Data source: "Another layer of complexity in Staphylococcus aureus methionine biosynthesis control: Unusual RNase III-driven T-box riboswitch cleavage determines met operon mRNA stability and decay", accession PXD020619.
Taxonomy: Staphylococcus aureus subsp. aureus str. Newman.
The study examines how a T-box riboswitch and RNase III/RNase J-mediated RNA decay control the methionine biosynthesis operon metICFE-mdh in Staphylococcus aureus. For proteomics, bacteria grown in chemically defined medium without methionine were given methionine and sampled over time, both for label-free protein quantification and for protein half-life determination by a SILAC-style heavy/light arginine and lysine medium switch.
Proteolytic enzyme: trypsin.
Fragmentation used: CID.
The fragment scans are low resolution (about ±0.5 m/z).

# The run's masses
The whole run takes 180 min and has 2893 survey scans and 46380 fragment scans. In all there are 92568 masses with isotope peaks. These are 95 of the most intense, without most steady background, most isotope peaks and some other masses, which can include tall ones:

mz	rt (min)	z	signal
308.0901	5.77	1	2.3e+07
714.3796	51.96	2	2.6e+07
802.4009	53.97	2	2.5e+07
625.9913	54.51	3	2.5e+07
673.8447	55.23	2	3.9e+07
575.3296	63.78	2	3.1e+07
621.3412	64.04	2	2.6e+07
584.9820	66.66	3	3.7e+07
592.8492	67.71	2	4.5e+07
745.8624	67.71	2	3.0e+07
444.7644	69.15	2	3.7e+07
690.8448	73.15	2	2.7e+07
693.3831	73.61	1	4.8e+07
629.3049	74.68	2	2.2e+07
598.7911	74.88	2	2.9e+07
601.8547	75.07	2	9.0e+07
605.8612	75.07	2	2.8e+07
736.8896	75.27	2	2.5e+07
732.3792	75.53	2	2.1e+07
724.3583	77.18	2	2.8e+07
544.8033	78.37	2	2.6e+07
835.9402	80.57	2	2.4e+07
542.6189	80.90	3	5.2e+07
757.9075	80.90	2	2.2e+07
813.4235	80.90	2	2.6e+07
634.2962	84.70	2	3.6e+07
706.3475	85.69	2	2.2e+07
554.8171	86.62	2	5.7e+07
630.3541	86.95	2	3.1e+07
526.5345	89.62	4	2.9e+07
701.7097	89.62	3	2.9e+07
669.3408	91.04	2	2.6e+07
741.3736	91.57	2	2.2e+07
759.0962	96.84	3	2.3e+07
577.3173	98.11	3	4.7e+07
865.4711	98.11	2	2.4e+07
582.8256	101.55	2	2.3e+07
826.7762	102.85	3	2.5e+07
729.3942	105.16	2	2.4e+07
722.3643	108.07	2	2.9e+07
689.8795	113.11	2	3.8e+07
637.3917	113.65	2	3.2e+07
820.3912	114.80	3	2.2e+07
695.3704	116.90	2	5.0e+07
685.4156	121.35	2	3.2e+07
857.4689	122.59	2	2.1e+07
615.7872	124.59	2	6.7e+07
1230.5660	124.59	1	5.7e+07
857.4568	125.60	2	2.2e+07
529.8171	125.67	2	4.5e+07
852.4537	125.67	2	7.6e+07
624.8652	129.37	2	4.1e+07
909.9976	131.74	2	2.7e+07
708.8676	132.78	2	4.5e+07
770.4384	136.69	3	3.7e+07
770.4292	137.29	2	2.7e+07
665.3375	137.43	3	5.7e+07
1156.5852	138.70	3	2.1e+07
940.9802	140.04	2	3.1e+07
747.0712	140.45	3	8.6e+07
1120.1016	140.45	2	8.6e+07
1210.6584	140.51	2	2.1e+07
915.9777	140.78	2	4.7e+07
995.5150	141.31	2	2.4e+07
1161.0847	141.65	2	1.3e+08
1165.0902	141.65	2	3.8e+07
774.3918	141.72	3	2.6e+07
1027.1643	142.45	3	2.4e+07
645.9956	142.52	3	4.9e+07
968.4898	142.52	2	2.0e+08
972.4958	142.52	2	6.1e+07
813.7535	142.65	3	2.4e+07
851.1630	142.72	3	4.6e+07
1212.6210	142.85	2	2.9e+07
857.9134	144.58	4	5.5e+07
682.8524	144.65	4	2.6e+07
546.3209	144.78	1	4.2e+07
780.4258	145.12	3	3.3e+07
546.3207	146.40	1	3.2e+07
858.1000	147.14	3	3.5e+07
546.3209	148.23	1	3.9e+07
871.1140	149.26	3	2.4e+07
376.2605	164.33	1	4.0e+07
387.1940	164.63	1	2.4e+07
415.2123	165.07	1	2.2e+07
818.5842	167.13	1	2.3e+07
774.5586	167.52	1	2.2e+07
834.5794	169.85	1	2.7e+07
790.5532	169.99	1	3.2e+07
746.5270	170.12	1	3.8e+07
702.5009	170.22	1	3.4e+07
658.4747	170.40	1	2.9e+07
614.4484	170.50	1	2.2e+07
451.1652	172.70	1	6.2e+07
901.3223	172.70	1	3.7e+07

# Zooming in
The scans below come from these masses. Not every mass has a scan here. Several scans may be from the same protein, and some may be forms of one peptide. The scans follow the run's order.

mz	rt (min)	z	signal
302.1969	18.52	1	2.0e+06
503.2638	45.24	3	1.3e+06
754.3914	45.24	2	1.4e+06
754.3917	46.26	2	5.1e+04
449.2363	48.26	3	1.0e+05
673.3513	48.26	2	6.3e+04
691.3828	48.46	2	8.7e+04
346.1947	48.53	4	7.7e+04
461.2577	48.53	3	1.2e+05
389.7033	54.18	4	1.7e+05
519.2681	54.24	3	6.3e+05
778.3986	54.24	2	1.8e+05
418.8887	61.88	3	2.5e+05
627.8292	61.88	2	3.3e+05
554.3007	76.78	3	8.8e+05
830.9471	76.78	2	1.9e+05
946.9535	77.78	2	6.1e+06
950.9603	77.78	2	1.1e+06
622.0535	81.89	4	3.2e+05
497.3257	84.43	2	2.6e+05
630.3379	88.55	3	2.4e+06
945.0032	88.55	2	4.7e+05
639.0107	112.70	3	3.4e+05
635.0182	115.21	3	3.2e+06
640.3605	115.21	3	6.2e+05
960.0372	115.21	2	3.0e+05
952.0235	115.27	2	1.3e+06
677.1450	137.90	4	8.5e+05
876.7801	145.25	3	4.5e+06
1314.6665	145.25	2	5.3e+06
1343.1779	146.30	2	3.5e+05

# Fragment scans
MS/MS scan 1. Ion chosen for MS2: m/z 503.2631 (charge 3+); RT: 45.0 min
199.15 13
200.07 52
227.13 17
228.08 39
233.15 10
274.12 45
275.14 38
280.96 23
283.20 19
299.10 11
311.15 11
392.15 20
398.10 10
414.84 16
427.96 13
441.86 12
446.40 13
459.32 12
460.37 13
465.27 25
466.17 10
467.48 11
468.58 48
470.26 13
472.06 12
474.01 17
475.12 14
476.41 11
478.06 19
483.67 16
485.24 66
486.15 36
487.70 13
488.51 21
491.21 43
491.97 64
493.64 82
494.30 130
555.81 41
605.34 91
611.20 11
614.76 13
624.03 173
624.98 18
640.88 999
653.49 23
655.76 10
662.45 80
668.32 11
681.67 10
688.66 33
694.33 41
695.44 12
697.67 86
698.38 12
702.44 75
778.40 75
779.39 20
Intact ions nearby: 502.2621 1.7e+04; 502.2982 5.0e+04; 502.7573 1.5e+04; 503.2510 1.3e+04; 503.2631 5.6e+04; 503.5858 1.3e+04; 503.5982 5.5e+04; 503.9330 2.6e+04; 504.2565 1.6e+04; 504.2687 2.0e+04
ID: NIAVSAEAAQDYKK
Chance of being right: 99%
Source protein: Pyruvate kinase (pyk, Q99TG5)
Ions assigned: 555.81 = y10++ | 605.34 = y11++ +V | 640.88 = y12++ +A | 697.67 = y13++ +I | 228.08 = b2 +NI | 485.24 = b5 +AVS | 200.07 = a2

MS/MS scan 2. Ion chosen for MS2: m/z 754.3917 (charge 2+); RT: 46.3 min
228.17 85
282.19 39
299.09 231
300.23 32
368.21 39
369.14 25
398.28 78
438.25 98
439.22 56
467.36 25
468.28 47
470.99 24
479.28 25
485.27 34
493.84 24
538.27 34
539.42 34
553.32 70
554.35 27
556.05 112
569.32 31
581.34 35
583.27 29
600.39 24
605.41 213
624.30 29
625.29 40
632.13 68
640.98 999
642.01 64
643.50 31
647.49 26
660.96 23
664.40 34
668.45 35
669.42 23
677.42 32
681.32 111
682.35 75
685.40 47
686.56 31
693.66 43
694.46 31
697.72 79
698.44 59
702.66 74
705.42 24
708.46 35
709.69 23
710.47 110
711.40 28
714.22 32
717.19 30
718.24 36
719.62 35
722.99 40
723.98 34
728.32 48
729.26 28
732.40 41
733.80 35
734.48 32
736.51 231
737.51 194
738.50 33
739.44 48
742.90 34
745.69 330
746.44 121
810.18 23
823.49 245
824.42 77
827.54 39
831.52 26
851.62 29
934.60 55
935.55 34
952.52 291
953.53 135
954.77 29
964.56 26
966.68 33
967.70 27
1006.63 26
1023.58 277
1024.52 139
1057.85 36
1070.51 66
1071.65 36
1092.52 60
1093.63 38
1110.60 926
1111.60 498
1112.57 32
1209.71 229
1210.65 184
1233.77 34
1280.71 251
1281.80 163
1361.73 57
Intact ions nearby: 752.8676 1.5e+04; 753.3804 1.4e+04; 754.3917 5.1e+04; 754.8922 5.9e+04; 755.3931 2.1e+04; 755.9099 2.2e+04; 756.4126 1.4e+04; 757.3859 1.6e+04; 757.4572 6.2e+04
The same neutral mass as scan 1, in a different charge state. The peaks in common include scan 1's b2, b5, y10++, y11++ and y12++.
ID: NIAVSAEAAQDYKK
Chance of being right: 99%
Source protein: Pyruvate kinase (pyk, Q99TG5)
Ions assigned: 438.25 = y3 +YKK | 553.32 = y4 +D | 681.32 = y5 +Q | 823.49 = y7 +AA | 952.52 = y8 +E | 1023.58 = y9 +A | 1110.60 = y10 +S | 556.05 = y10++ | 1209.71 = y11 +V | 605.41 = y11++ | 1280.71 = y12 +A | 640.98 = y12++ | 228.17 = b2 +NI | 299.09 = b3 +A | 398.28 = b4 +V | 485.27 = b5 +S | 685.40 = b7 +AE | 827.54 = b9 +AA | 1070.51 = b11 +QD | 1361.73 = b13 +YK | 664.40 = y5-NH3 | 734.48 = y6-H2O | 1092.52 = y10-H2O | 282.19 = b3-NH3 | 467.36 = b5-H2O | 468.28 = b5-NH3 | 538.27 = b6-H2O | 539.42 = b6-NH3 | 668.45 = b7-NH3 | 739.44 = b8-NH3 | 745.69 = prec-H2O++ | 554.35 = y4 isotope | 824.42 = y7 isotope | 953.53 = y8 isotope | 1024.52 = y9 isotope | 1071.65 = b11 isotope | 1111.60 = y10 isotope | 1210.65 = y11 isotope | 1281.80 = y12 isotope

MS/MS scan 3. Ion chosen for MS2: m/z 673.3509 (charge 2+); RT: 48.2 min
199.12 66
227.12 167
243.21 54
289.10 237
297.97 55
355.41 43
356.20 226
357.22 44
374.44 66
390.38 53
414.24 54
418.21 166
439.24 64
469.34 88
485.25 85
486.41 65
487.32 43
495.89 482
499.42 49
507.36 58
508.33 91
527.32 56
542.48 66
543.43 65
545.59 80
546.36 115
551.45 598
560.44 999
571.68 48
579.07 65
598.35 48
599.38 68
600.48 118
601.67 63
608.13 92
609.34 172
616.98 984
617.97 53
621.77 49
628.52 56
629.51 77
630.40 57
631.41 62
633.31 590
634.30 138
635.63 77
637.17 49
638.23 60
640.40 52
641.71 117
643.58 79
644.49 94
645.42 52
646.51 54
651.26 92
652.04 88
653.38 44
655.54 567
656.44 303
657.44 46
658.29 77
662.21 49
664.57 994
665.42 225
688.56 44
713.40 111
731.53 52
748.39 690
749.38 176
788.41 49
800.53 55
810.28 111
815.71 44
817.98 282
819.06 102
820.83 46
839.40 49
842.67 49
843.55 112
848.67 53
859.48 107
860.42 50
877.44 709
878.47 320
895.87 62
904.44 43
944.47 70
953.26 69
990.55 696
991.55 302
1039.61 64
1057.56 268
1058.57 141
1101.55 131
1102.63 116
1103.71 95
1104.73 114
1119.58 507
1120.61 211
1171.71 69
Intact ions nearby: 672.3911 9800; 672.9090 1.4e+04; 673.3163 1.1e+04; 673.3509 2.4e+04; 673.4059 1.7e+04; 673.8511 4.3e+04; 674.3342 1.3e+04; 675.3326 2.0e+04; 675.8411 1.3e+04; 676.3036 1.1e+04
ID: ILELEDSKENR
Chance of being right: 99%
Source protein: DNA topoisomerase 1 (topA, Q99UM1)
Ions assigned: 289.10 = y2 +NR | 418.21 = y3 +E | 546.36 = y4 +K | 633.31 = y5 +S | 748.39 = y6 +D | 877.44 = y7 +E | 439.24 = y7++ | 990.55 = y8 +L | 495.89 = y8++ | 1119.58 = y9 +E | 560.44 = y9++ | 616.98 = y10++ +L | 227.12 = b2 +IL | 356.20 = b3 +E | 469.34 = b4 +L | 598.35 = b5 +E | 713.40 = b6 +D | 800.53 = b7 +S | 1057.56 = b9 +KE | 1171.71 = b10 +N | 859.48 = y7-H2O | 1101.55 = y9-H2O | 1039.61 = b9-H2O | 199.12 = a2 | 664.57 = prec-H2O++ | 357.22 = b3 isotope | 634.30 = y5 isotope | 749.38 = y6 isotope | 878.47 = y7 isotope | 991.55 = y8 isotope | 1058.57 = b9 isotope | 1120.61 = y9 isotope

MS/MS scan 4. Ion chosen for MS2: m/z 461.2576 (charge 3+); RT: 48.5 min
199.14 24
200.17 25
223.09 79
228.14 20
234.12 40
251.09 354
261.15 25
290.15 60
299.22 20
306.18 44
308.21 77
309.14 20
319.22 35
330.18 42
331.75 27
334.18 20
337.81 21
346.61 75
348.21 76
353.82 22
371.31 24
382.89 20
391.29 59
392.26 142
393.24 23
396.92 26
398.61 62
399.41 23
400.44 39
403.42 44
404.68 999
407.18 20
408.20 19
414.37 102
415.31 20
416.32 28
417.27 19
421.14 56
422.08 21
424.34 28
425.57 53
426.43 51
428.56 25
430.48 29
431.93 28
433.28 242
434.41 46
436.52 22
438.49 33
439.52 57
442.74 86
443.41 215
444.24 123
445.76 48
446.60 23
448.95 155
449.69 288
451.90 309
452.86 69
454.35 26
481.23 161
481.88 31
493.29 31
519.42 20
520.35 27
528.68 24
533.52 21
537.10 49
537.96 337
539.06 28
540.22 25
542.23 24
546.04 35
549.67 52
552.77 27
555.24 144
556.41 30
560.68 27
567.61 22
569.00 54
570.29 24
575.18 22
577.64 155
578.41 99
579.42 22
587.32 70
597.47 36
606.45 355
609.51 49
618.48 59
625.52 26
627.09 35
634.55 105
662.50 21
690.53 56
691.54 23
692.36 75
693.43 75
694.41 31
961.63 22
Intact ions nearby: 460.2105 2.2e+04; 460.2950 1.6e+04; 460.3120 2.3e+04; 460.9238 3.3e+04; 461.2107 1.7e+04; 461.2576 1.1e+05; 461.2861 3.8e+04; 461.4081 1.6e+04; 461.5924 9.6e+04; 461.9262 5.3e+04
ID: GIHIGVLHGTYSK
Chance of being right: 99%
Source protein: Uncharacterized protein (NWMN_1736, A0A0H3K974)
Ions assigned: 234.12 = y2 +SK | 555.24 = y5 +GTY | 692.36 = y6 +H | 961.63 = y9 +GVL | 537.96 = y10++ +I | 606.45 = y11++ +H | 404.68 = y11+++ | 308.21 = b3 +GIH | 690.53 = b7 | 414.37 = b8++ +H | 442.74 = b9++ +G | 481.23 = y9++ or y4-NH3 | 556.41 = y5 isotope | 691.54 = b7 isotope

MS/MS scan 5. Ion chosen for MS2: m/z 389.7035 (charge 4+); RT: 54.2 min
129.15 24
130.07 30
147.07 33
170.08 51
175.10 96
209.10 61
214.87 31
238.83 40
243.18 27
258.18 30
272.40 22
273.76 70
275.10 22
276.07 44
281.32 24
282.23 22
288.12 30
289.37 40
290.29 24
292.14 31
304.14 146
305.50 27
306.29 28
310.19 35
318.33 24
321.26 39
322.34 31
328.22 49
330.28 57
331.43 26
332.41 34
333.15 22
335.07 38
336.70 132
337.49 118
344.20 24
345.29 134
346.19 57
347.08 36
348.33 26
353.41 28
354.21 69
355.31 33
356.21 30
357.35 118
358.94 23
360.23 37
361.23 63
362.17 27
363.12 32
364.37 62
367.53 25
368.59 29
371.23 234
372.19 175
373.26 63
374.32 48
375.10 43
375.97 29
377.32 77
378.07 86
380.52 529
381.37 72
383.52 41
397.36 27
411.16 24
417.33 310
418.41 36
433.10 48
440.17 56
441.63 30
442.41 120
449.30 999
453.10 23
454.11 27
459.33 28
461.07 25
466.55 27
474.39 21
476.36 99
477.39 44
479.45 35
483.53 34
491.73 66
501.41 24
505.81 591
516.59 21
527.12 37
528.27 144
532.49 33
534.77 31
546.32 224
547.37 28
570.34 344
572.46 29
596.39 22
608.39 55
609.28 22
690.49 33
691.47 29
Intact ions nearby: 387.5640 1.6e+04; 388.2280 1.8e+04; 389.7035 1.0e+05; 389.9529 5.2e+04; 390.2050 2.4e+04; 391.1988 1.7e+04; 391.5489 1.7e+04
ID: THNMKDGIIELER
Chance of being right: 99%
Source protein: Pyruvate kinase (pyk, Q99TG5)
Ions assigned: 175.10 = y1 +R | 304.14 = y2 +E | 417.33 = y3 +L | 546.32 = y4 +E | 449.30 = b8++ | 505.81 = b9++ +I | 570.34 = b10++ +E | 380.52 = b10+++ | 418.41 = y3 isotope | 547.37 = y4 isotope

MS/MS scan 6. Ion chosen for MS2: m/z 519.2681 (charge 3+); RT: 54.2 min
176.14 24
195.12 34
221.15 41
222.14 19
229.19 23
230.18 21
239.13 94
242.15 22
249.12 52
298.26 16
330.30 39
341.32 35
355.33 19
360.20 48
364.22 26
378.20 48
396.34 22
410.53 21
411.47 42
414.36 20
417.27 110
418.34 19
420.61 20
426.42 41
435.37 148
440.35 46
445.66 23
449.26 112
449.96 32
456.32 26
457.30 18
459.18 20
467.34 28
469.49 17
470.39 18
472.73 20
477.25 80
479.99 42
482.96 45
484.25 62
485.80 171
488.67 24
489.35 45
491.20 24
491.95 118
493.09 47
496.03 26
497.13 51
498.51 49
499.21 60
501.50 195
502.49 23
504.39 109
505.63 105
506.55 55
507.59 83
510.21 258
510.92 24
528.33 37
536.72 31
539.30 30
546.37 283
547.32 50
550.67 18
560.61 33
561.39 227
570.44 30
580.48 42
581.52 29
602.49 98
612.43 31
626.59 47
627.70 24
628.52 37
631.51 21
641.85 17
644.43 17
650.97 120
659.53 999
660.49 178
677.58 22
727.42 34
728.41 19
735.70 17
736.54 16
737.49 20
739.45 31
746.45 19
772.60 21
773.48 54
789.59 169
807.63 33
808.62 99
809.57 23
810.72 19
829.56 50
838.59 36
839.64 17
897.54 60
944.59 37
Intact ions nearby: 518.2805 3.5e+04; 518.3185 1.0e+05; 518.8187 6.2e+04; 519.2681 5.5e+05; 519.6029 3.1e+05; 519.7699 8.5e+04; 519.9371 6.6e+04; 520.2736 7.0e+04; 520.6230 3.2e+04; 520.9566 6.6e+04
The same neutral mass as scan 5, at another charge and at about the same time. Recurring here: that scan's b8++, y3 and y4.
ID: THNMKDGIIELER
Chance of being right: 99%
Source protein: Pyruvate kinase (pyk, Q99TG5)
Ions assigned: 417.27 = y3 +LER | 546.37 = y4 +E | 772.60 = y6 +II | 829.56 = y7 +G | 944.59 = y8 +D | 602.49 = y10++ +MK | 485.80 = y12+++ +HN | 239.13 = b2 +TH | 484.25 = b4 +NM | 612.43 = b5 +K | 727.42 = b6 +D | 364.22 = b6++ | 897.54 = b8 +GI | 449.26 = b8++ | 221.15 = b2-H2O | 561.39 = b10-H2O++ | 659.53 = y11++ or y5 | 418.34 = y3 isotope | 547.32 = y4 isotope | 728.41 = b6 isotope

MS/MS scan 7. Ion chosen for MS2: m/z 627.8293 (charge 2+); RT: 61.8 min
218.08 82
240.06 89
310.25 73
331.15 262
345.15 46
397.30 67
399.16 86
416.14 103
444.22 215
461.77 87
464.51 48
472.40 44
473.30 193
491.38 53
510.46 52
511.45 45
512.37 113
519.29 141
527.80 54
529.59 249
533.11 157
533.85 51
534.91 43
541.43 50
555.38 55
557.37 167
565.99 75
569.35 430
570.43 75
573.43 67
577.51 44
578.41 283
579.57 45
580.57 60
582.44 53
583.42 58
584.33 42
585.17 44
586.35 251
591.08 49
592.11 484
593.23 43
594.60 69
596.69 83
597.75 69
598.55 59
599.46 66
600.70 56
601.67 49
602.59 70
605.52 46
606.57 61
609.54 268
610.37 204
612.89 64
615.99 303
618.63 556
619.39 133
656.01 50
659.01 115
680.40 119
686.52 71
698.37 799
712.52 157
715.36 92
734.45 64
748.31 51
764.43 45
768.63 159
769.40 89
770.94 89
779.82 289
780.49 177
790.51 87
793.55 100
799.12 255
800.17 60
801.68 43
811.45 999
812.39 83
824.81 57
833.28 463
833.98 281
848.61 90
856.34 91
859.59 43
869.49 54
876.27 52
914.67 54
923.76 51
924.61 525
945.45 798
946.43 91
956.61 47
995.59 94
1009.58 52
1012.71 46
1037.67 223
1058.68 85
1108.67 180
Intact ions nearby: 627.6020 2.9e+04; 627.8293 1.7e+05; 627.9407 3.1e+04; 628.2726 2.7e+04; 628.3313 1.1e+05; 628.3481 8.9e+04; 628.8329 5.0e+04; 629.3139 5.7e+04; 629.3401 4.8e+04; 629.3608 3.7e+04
ID: GC(+57.02)LLIEGDHLK
Chance of being right: 99%
Source protein: Uncharacterized protein (NWMN_1736, A0A0H3K974)
Ions assigned: 397.30 = y3 +HLK | 512.37 = y4 +D | 569.35 = y5 +G | 698.37 = y6 +E | 811.45 = y7 +I | 924.61 = y8 +L | 1037.67 = y9 +L | 519.29 = y9++ | 218.08 = b2 +GC(+57.02) | 331.15 = b3 +L | 444.22 = b4 +L | 557.37 = b5 +I | 686.52 = b6 +E | 995.59 = b9 +GDH | 1108.67 = b10 +L | 680.40 = y6-H2O | 618.63 = prec-H2O++ | 570.43 = y5 isotope | 812.39 = y7 isotope

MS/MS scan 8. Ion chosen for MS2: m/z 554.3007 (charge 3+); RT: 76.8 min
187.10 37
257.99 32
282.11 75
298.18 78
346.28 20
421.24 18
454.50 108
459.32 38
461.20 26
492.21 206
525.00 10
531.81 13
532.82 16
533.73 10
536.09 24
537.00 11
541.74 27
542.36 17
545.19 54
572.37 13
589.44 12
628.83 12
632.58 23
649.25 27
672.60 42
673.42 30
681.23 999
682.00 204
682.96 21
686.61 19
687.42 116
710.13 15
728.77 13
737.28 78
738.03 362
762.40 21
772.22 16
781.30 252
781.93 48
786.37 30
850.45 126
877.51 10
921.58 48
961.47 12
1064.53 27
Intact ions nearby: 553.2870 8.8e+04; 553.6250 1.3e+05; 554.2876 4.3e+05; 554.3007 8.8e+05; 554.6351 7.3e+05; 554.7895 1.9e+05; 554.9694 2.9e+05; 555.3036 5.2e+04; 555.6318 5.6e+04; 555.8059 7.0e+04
ID: VSLPGITEK(+8.01)DAEDIR(+10.01)
Chance of being right: 99%
Source protein: Pyruvate kinase (pyk, Q99TG5)
Ions assigned: 298.18 = y2 +IR(+10.01) | 681.23 = y12++ | 738.03 = y13++ +L | 492.21 = y13+++ | 781.30 = y14++ +S | 187.10 = b2 +VS | 282.11 = b3-H2O | 454.50 = b5 or y12+++

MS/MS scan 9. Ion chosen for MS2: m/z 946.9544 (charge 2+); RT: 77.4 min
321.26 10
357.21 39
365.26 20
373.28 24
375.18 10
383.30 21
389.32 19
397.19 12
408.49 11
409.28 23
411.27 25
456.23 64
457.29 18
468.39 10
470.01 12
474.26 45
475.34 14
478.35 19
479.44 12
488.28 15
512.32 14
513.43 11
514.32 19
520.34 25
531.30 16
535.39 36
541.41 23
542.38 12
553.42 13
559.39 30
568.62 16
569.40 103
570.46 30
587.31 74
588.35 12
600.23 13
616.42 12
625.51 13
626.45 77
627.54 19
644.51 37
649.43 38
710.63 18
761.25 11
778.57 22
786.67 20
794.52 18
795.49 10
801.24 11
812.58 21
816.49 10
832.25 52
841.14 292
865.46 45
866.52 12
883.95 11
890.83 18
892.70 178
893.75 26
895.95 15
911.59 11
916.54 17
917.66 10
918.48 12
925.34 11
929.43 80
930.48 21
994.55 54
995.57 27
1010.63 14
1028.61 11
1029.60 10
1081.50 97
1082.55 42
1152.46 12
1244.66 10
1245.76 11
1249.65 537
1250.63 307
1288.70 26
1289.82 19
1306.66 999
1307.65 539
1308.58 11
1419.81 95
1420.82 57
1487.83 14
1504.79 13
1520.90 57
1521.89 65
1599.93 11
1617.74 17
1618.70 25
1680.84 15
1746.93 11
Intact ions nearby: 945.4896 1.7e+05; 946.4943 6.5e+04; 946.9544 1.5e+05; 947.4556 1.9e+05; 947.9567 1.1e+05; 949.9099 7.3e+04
ID: IVC(+57.02)TIGPASESEEMIEK
Chance of being right: 99%
Source protein: Pyruvate kinase (pyk, Q99TG5)
Ions assigned: 520.34 = y4 | 649.43 = y5 +E | 778.57 = y6 +E | 865.46 = y7 +S | 994.55 = y8 +E | 1081.50 = y9 +S | 541.41 = y9++ | 1249.65 = y11 +PA | 1306.66 = y12 +G | 1419.81 = y13 +I | 1520.90 = y14 +T | 841.14 = y15++ +C(+57.02) | 373.28 = b3 +IVC(+57.02) | 474.26 = b4 +T | 587.31 = b5 +I | 644.51 = b6 +G | 812.58 = b8 +PA | 1288.70 = y12-H2O | 456.23 = b4-H2O | 569.40 = b5-H2O | 626.45 = b6-H2O | 559.39 = a5 | 457.29 = b4-H2O isotope | 475.34 = b4 isotope | 570.46 = b5-H2O isotope | 588.35 = b5 isotope | 627.54 = b6-H2O isotope | 866.52 = y7 isotope | 995.57 = y8 isotope | 1082.55 = y9 isotope | 1250.63 = y11 isotope | 1289.82 = y12-H2O isotope | 1307.65 = y12 isotope | 1420.82 = y13 isotope | 1521.89 = y14 isotope

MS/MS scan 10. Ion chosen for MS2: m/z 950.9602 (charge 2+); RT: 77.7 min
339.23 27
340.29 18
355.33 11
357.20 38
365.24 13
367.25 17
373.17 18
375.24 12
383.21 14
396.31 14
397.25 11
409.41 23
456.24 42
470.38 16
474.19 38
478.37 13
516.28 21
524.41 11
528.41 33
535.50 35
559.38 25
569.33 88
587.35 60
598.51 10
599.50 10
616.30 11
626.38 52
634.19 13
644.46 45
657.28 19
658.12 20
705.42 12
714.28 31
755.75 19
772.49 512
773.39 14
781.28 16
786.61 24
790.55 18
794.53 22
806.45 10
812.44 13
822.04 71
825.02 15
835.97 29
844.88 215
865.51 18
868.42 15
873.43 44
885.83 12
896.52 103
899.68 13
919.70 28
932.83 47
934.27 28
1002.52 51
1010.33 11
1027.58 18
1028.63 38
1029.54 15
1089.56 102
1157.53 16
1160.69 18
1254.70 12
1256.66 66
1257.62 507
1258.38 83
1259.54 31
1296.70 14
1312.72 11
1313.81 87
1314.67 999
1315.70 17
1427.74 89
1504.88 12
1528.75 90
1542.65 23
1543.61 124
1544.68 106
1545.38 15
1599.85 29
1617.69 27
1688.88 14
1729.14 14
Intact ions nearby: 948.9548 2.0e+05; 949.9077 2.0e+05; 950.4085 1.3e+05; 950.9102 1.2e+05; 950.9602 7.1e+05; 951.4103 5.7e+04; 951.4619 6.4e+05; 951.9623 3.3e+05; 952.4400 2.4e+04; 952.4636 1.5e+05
Relative to scan 9, this peptide measures about 8.01 Da heavier. Shared peaks include scan 9's b4, b5 and b6. Shifted by that mass: that scan's y4 to 528.41, y6 to 786.61, y7 to 873.43, y8 to 1002.52, y9 to 1089.56.
ID: IVC(+57.02)TIGPASESEEMIEK(+8.01)
Chance of being right: 99%
Source protein: Pyruvate kinase (pyk, Q99TG5)
Ions assigned: 528.41 = y4 | 786.61 = y6 +EE | 873.43 = y7 +S | 1002.52 = y8 +E | 1089.56 = y9 +S | 1257.62 = y11 +PA | 1314.67 = y12 +G | 1427.74 = y13 +I | 1528.75 = y14 +T | 844.88 = y15++ +C(+57.02) | 474.19 = b4 | 587.35 = b5 +I | 644.46 = b6 +G | 1028.63 = b10 | 1617.69 = b15 | 835.97 = y15-H2O++ | 456.24 = b4-H2O | 569.33 = b5-H2O | 626.38 = b6-H2O | 794.53 = b8-H2O | 1599.85 = b15-H2O | 559.38 = a5 | 1029.54 = b10 isotope | 1315.70 = y12 isotope

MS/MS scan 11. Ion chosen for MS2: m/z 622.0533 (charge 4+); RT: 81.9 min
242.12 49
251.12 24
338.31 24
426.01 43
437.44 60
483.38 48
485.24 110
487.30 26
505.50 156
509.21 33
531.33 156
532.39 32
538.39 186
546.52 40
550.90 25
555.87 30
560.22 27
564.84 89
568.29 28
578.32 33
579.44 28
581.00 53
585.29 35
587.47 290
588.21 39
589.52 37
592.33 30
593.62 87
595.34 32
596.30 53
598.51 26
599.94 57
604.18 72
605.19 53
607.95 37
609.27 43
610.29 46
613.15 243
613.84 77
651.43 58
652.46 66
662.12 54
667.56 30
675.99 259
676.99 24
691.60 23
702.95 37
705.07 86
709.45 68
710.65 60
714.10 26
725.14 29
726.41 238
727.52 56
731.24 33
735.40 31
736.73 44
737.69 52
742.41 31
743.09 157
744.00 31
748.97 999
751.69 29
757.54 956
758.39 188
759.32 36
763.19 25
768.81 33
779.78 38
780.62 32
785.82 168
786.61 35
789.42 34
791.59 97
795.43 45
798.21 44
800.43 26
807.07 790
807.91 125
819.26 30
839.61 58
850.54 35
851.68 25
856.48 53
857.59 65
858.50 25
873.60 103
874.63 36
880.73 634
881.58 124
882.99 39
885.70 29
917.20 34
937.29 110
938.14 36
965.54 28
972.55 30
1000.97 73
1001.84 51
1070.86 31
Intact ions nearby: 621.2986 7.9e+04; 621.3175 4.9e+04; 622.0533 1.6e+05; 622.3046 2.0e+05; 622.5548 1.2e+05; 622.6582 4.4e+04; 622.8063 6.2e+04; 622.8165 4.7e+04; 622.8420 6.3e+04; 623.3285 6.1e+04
ID: LQNEQIFVYVC(+57.02)HGNHDPLSSK
Chance of being right: 99%
Source protein: Uncharacterized protein (NWMN_1736, A0A0H3K974)
Ions assigned: 531.33 = y5 | 675.99 = y12++ | 757.54 = y13++ +Y | 505.50 = y13+++ | 807.07 = y14++ +V | 538.39 = y14+++ | 880.73 = y15++ +F | 587.47 = y15+++ | 937.29 = y16++ +I | 748.97 = y19+++ +NEQ | 791.59 = y20+++ +Q | 242.12 = b2 +LQ | 485.24 = b4 +NE | 726.41 = b6 +QI | 873.60 = b7 +F | 972.55 = b8 +V | 595.34 = b5-H2O | 596.30 = b5-NH3 | 856.48 = b7-NH3 | 532.39 = y5 isotope | 727.52 = b6 isotope | 874.63 = b7 isotope

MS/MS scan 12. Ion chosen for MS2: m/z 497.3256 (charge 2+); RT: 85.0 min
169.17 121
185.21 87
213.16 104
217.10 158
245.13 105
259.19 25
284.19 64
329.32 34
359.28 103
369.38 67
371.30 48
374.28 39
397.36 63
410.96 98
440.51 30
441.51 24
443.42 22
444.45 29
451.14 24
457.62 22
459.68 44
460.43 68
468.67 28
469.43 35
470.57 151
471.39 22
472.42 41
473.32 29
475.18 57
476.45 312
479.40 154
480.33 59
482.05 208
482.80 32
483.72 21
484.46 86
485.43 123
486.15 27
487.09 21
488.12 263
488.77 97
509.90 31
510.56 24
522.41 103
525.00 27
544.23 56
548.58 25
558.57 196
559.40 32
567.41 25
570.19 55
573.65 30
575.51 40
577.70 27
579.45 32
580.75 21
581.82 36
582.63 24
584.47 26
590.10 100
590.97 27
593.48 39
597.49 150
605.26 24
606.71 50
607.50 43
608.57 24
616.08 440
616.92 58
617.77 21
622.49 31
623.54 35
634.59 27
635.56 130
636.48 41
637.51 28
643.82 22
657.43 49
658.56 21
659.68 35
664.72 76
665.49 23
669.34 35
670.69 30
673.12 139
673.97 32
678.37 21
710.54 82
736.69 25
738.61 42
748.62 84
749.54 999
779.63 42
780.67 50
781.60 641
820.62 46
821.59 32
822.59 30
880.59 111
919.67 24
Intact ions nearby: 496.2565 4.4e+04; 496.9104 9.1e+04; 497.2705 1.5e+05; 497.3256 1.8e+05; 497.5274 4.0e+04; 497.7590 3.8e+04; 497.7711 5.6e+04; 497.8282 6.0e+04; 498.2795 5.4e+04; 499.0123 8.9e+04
ID: IVAILLDTK(+8.01)
Chance of being right: 99%
Source protein: Pyruvate kinase (pyk, Q99TG5)
Ions assigned: 371.30 = y3 +DTK(+8.01) | 484.46 = y4 +L | 597.49 = y5 +L | 710.54 = y6 +I | 781.60 = y7 +A | 880.59 = y8 +V | 213.16 = b2 +IV | 284.19 = b3 +A | 397.36 = b4 +I | 510.56 = b5 +L | 623.54 = b6 +L | 738.61 = b7 +D | 579.45 = y5-H2O | 185.21 = a2

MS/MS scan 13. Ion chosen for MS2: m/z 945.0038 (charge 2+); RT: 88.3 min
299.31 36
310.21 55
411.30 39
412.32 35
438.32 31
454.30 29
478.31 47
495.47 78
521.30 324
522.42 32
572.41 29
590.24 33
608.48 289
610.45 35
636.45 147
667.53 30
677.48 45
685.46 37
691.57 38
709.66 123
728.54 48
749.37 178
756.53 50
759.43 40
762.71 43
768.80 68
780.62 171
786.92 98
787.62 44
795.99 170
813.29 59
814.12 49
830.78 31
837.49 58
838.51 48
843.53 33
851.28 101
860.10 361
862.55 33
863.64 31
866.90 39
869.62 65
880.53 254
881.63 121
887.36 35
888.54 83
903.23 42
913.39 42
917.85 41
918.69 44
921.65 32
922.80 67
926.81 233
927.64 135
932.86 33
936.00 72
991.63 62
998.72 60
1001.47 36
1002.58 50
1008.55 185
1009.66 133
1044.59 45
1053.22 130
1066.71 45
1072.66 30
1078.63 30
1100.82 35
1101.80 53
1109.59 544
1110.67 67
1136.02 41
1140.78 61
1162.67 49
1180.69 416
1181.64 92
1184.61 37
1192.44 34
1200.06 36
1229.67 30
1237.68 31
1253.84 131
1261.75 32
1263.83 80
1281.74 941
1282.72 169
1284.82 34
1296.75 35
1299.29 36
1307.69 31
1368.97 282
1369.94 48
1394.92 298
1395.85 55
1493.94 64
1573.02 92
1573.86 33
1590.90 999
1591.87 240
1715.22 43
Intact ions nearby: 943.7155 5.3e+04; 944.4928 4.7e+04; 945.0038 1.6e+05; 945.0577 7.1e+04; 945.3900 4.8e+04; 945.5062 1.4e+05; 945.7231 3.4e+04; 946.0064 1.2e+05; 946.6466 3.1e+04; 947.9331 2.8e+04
ID: LGKPVITATQMLDSMQR
Chance of being right: 99%
Source protein: Pyruvate kinase (pyk, Q99TG5)
Ions assigned: 521.30 = y4 | 636.45 = y5 +D | 749.37 = y6 +L | 880.53 = y7 +M | 1008.55 = y8 +Q | 1109.59 = y9 +T | 1180.69 = y10 +A | 1281.74 = y11 +T | 1394.92 = y12 +I | 1493.94 = y13 +V | 1590.90 = y14 +P | 795.99 = y14++ | 860.10 = y15++ +K | 888.54 = y16++ +G | 299.31 = b3 +LGK | 495.47 = b5 +PV | 608.48 = b6 +I | 709.66 = b7 +T | 780.62 = b8 +A | 1140.78 = b11 +TQM | 1253.84 = b12 +L | 1368.97 = b13 +D | 862.55 = y7-H2O | 1162.67 = y10-H2O | 851.28 = y15-H2O++ | 478.31 = b5-NH3 | 691.57 = b7-H2O | 522.42 = y4 isotope | 1110.67 = y9 isotope | 1181.64 = y10 isotope | 1282.72 = y11 isotope | 1369.94 = b13 isotope | 1395.85 = y12 isotope | 1591.87 = y14 isotope

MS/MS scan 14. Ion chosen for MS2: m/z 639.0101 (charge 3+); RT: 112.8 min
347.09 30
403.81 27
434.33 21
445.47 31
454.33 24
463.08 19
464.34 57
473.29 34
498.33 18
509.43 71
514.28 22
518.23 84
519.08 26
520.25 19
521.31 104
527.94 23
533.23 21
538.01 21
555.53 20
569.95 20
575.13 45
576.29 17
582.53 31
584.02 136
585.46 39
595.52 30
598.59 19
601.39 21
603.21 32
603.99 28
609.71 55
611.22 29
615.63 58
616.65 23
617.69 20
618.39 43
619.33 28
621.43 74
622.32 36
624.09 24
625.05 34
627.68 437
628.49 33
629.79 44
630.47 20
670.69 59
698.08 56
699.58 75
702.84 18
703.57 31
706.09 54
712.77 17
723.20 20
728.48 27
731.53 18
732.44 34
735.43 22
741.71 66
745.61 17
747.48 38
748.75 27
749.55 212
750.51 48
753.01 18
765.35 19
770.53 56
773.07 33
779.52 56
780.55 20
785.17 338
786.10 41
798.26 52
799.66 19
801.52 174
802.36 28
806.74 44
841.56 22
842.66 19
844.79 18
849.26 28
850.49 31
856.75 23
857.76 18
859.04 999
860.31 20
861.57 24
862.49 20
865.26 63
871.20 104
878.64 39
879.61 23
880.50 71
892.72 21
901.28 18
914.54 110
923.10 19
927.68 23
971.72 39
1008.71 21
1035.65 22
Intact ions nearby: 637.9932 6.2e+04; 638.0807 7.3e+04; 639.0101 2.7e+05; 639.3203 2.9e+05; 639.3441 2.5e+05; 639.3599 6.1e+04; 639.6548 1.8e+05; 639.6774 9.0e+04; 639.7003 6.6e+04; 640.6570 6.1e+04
ID: (+26.02)-LGKPVITATQMLDSMQR
Chance of being right: 75%
Also possible: other - 25%
Source protein: Pyruvate kinase (pyk, Q99TG5), if the peptide is right
Ions assigned: 434.33 = y3 +MQR | 749.55 = y6 +LDS | 880.50 = y7 +M | 1035.65 = b10 | 518.23 = b10++ | 584.02 = b11++ +M | 871.20 = b16++ | 521.31 = y4 or b5 | 750.51 = y6 isotope

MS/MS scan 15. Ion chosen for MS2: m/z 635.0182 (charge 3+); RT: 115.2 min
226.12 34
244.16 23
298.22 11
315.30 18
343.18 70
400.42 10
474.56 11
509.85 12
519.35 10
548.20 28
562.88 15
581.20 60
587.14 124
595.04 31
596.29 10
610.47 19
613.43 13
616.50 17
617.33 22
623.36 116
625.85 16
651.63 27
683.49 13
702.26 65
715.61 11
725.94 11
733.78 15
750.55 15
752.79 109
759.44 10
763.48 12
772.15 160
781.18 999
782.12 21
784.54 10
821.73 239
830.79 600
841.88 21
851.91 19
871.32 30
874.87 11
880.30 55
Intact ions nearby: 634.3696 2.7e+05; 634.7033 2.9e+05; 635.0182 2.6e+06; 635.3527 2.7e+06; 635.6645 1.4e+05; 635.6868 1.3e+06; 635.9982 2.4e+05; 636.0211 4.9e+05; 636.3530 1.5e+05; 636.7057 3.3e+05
ID: GSVVGTTLVAETVKDLEGK
Chance of being right: 90%
Source protein: Pyruvate kinase (pyk, Q99TG5)
Ions assigned: 595.04 = y11++ | 651.63 = y12++ +L | 702.26 = y13++ +T | 752.79 = y14++ +T | 781.18 = y15++ +G | 830.79 = y16++ +V | 880.30 = y17++ +V | 587.14 = y17+++ | 244.16 = b3 +GSV | 343.18 = b4 +V | 772.15 = y15-H2O++ | 821.73 = y16-H2O++ | 226.12 = b3-H2O

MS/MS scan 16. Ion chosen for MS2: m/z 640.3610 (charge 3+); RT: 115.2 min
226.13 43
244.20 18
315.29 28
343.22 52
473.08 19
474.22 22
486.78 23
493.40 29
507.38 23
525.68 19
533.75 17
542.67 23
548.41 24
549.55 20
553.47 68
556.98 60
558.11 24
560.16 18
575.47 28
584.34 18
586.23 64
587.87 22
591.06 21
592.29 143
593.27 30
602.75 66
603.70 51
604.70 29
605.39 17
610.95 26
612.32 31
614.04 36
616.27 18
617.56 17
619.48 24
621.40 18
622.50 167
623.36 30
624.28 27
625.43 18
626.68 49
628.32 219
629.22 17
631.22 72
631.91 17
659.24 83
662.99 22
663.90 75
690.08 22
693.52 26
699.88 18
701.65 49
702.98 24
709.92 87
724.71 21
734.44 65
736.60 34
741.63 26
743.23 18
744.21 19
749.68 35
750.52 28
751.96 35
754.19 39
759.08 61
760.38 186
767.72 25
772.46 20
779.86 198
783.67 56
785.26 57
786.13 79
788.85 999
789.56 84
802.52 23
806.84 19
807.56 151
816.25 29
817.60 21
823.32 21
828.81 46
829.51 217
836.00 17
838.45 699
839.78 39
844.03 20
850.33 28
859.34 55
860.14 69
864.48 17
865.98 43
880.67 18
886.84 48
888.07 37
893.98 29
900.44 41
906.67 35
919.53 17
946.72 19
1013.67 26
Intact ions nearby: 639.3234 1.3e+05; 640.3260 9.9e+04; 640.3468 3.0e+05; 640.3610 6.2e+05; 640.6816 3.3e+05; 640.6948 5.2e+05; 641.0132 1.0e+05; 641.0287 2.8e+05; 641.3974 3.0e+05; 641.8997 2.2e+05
Compared with scan 15, the neutral mass is about 16.03 Da heavier. Recurring here: that scan's b4. Moved by the same mass, divided by the ion's charge: that scan's y12++ to 659.24, y13++ to 709.92, y14++ to 760.38, y15++ to 788.85, y16++ to 838.45.
ID: GSVVGTTLVAETVK(+8.01)DLEGK(+8.01)
Chance of being right: 85%
Also possible: other - 15%
Source protein: Pyruvate kinase (pyk, Q99TG5)
Ions assigned: 659.24 = y12++ | 709.92 = y13++ +T | 760.38 = y14++ +T | 788.85 = y15++ +G | 838.45 = y16++ +V | 343.22 = b4 | 779.86 = y15-H2O++ | 829.51 = y16-H2O++

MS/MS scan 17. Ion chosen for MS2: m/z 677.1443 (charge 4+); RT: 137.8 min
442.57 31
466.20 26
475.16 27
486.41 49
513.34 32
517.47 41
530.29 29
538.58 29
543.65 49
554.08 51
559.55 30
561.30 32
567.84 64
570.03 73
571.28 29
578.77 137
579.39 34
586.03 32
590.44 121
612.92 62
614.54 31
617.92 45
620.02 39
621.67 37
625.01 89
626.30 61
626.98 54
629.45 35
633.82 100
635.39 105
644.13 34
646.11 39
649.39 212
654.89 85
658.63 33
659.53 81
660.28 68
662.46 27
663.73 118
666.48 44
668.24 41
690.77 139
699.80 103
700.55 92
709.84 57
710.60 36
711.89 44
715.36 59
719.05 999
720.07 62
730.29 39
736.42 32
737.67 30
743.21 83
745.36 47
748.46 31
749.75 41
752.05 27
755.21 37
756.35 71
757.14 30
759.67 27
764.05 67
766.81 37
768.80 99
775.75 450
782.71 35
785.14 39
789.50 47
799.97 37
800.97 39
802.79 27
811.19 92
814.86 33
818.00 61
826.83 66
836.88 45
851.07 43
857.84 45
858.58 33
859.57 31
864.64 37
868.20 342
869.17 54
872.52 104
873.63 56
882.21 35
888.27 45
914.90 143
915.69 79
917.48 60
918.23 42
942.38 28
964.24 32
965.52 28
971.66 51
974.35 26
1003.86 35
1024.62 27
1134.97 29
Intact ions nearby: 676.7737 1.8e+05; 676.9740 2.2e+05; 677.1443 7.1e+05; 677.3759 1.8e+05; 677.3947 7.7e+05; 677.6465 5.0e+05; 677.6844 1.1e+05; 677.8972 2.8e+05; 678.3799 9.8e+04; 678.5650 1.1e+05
ID: TKLVETSLVNAIGISVAHTALNLNVK
Chance of being right: 99%
Source protein: Pyruvate kinase (pyk, Q99TG5)
Ions assigned: 700.55 = y6 | 590.44 = y11++ | 633.82 = y12++ +S | 690.77 = y13++ +I | 719.05 = y14++ +G | 775.75 = y15++ +I | 811.19 = y16++ +A | 868.20 = y17++ +N | 971.66 = b9 | 578.77 = b11++ +NA | 635.39 = b12++ +I | 654.89 = b13-H2O++ | 872.52 = y8 or b8

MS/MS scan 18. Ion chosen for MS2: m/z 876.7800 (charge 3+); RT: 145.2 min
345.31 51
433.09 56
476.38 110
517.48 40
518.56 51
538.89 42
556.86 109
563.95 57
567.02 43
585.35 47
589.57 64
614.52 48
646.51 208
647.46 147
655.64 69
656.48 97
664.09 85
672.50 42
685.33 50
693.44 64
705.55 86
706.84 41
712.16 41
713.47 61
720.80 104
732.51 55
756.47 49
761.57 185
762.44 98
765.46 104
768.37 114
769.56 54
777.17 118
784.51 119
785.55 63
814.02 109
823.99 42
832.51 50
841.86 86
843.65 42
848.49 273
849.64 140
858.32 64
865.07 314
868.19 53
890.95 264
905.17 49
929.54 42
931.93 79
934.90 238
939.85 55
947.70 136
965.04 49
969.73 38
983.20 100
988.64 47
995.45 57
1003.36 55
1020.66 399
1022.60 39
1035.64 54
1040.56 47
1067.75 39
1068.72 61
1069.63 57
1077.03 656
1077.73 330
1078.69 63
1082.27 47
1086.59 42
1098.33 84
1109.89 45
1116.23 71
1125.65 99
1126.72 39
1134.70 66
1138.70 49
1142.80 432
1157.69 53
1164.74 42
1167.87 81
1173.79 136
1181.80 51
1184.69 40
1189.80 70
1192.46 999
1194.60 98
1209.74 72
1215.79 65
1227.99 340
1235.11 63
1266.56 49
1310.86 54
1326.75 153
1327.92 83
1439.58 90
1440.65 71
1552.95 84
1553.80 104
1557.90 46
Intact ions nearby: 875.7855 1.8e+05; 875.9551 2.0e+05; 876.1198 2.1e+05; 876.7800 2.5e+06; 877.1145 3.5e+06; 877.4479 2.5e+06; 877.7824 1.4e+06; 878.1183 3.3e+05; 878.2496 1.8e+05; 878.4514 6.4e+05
ID: IENQEGIDNIAEILEVSDGLMVAR
Chance of being right: 99%
Source protein: Pyruvate kinase (pyk, Q99TG5)
Ions assigned: 345.31 = y3 +VAR | 476.38 = y4 +M | 589.57 = y5 +L | 646.51 = y6 +G | 761.57 = y7 +D | 848.49 = y8 +S | 947.70 = y9 +V | 538.89 = y10++ +E | 1189.80 = y11 +L | 865.07 = y16++ | 614.52 = b5 | 784.51 = b7 +GI | 1326.75 = b12 | 664.09 = b12++ | 720.80 = b13++ +I | 1552.95 = b14 +L | 777.17 = b14++ | 841.86 = b15++ +E | 890.95 = b16++ +V | 934.90 = b17++ +S | 1020.66 = b19++ +DG | 1077.03 = b20++ +L | 1142.80 = b21++ +M | 1192.46 = b22++ +V | 1227.99 = b23++ +A | 983.20 = b18-H2O++ | 762.44 = y7 isotope | 785.55 = b7 isotope | 849.64 = y8 isotope | 1327.92 = b12 isotope

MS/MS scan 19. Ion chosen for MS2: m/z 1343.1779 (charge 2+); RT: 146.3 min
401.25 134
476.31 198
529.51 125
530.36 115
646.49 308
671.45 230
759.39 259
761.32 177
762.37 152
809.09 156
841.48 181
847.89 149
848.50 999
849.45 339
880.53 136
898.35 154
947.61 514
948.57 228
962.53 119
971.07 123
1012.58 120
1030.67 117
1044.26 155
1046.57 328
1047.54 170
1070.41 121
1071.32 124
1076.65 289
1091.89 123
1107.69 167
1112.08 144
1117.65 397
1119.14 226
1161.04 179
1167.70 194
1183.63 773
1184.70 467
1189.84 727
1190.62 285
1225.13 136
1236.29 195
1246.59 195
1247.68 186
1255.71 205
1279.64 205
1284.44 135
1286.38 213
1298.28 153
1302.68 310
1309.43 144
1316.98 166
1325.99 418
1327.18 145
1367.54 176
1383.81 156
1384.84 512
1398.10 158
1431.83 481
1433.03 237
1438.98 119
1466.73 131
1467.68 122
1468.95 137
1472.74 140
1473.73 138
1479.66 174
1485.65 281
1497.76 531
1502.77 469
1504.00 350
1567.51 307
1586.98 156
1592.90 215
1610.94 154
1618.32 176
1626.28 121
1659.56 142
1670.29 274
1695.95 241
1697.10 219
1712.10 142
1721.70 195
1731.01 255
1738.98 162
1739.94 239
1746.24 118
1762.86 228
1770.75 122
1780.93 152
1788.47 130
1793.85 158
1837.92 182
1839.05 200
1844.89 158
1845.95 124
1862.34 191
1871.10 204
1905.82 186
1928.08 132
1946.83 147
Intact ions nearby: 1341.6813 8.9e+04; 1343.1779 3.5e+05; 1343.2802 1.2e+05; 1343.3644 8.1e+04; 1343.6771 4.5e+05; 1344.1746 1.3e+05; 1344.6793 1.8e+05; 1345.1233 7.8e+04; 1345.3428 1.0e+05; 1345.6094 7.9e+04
Relative to scan 18, the neutral mass is about 57.02 Da heavier. The peaks in common include scan 18's y4, y6, y7, y8, y9 and y11. Moved by the same mass: that scan's b5 to 671.45, b7 to 841.48, b12 to 1383.81.
ID: (+57.02)-IENQEGIDNIAEILEVSDGLMVAR
Chance of being right: 70%
Also possible: other - 30%
Source protein: Pyruvate kinase (pyk, Q99TG5), if the peptide is right
Ions assigned: 476.31 = y4 | 646.49 = y6 +GL | 761.32 = y7 +D | 848.50 = y8 +S | 947.61 = y9 +V | 1076.65 = y10 +E | 1189.84 = y11 +L | 1302.68 = y12 +I | 1431.83 = y13 +E | 1502.77 = y14 +A | 1844.89 = y17 +DNI | 671.45 = b5 | 841.48 = b7 +GI | 1070.41 = b9 +DN | 1183.63 = b10 +I | 1383.81 = b12 +AE | 1738.98 = b15 +ILE | 1837.92 = b16 +V | 1592.90 = b14-NH3 | 849.45 = y8 isotope | 948.57 = y9 isotope | 1184.70 = b10 isotope | 1839.05 = b16 isotope | 1845.95 = y17 isotope

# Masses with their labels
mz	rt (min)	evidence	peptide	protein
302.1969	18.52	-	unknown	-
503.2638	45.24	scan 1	NIAVSAEAAQDYKK	pyk
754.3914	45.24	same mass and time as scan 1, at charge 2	NIAVSAEAAQDYKK	pyk
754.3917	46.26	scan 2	NIAVSAEAAQDYKK	pyk
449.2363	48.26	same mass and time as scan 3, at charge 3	ILELEDSKENR	topA
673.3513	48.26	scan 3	ILELEDSKENR	topA
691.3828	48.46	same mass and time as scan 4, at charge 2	GIHIGVLHGTYSK	Uncharacterized protein (A0A0H3K974)
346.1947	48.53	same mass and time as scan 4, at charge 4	GIHIGVLHGTYSK	Uncharacterized protein (A0A0H3K974)
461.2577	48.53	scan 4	GIHIGVLHGTYSK	Uncharacterized protein (A0A0H3K974)
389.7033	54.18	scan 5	THNMKDGIIELER	pyk
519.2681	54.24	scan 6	THNMKDGIIELER	pyk
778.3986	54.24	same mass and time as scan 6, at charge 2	THNMKDGIIELER	pyk
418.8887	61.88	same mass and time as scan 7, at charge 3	GC(+57.02)LLIEGDHLK	Uncharacterized protein (A0A0H3K974)
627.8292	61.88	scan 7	GC(+57.02)LLIEGDHLK	Uncharacterized protein (A0A0H3K974)
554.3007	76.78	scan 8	VSLPGITEK(+8.01)DAEDIR(+10.01)	pyk
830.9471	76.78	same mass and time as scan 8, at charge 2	VSLPGITEK(+8.01)DAEDIR(+10.01)	pyk
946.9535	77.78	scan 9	IVC(+57.02)TIGPASESEEMIEK	pyk
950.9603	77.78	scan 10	IVC(+57.02)TIGPASESEEMIEK(+8.01)	pyk
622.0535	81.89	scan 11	LQNEQIFVYVC(+57.02)HGNHDPLSSK	Uncharacterized protein (A0A0H3K974)
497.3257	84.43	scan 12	IVAILLDTK(+8.01)	pyk
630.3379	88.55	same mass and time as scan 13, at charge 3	LGKPVITATQMLDSMQR	pyk
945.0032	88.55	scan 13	LGKPVITATQMLDSMQR	pyk
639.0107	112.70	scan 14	(+26.02)-LGKPVITATQMLDSMQR (uncertain)	pyk, if the peptide is right
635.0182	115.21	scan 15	GSVVGTTLVAETVKDLEGK	pyk
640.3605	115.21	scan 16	GSVVGTTLVAETVK(+8.01)DLEGK(+8.01)	pyk
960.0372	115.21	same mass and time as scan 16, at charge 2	GSVVGTTLVAETVK(+8.01)DLEGK(+8.01)	pyk
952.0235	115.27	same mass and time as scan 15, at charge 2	GSVVGTTLVAETVKDLEGK	pyk
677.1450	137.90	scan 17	TKLVETSLVNAIGISVAHTALNLNVK	pyk
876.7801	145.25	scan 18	IENQEGIDNIAEILEVSDGLMVAR	pyk
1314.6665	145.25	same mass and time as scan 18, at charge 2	IENQEGIDNIAEILEVSDGLMVAR	pyk
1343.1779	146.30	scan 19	(+57.02)-IENQEGIDNIAEILEVSDGLMVAR (uncertain)	pyk, if the peptide is right

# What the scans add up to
- Scans 1, 2, 5, 6, 8, 9, 10, 12, 13, 15, 16, 17 and 18: 9 peptides of Pyruvate kinase (pyk, Q99TG5). These scans cover residues 6-22, 60-68, 74-86, 165-179, 220-243, 269-285, 329-342, 348-373 and 485-503 of its 585 residues. Scans 14 and 19 may belong here too.
- Scans 4, 7 and 11: 3 peptides of Uncharacterized protein (NWMN_1736, A0A0H3K974). These scans cover residues 80-100, 157-169 and 227-237 of its 398 residues.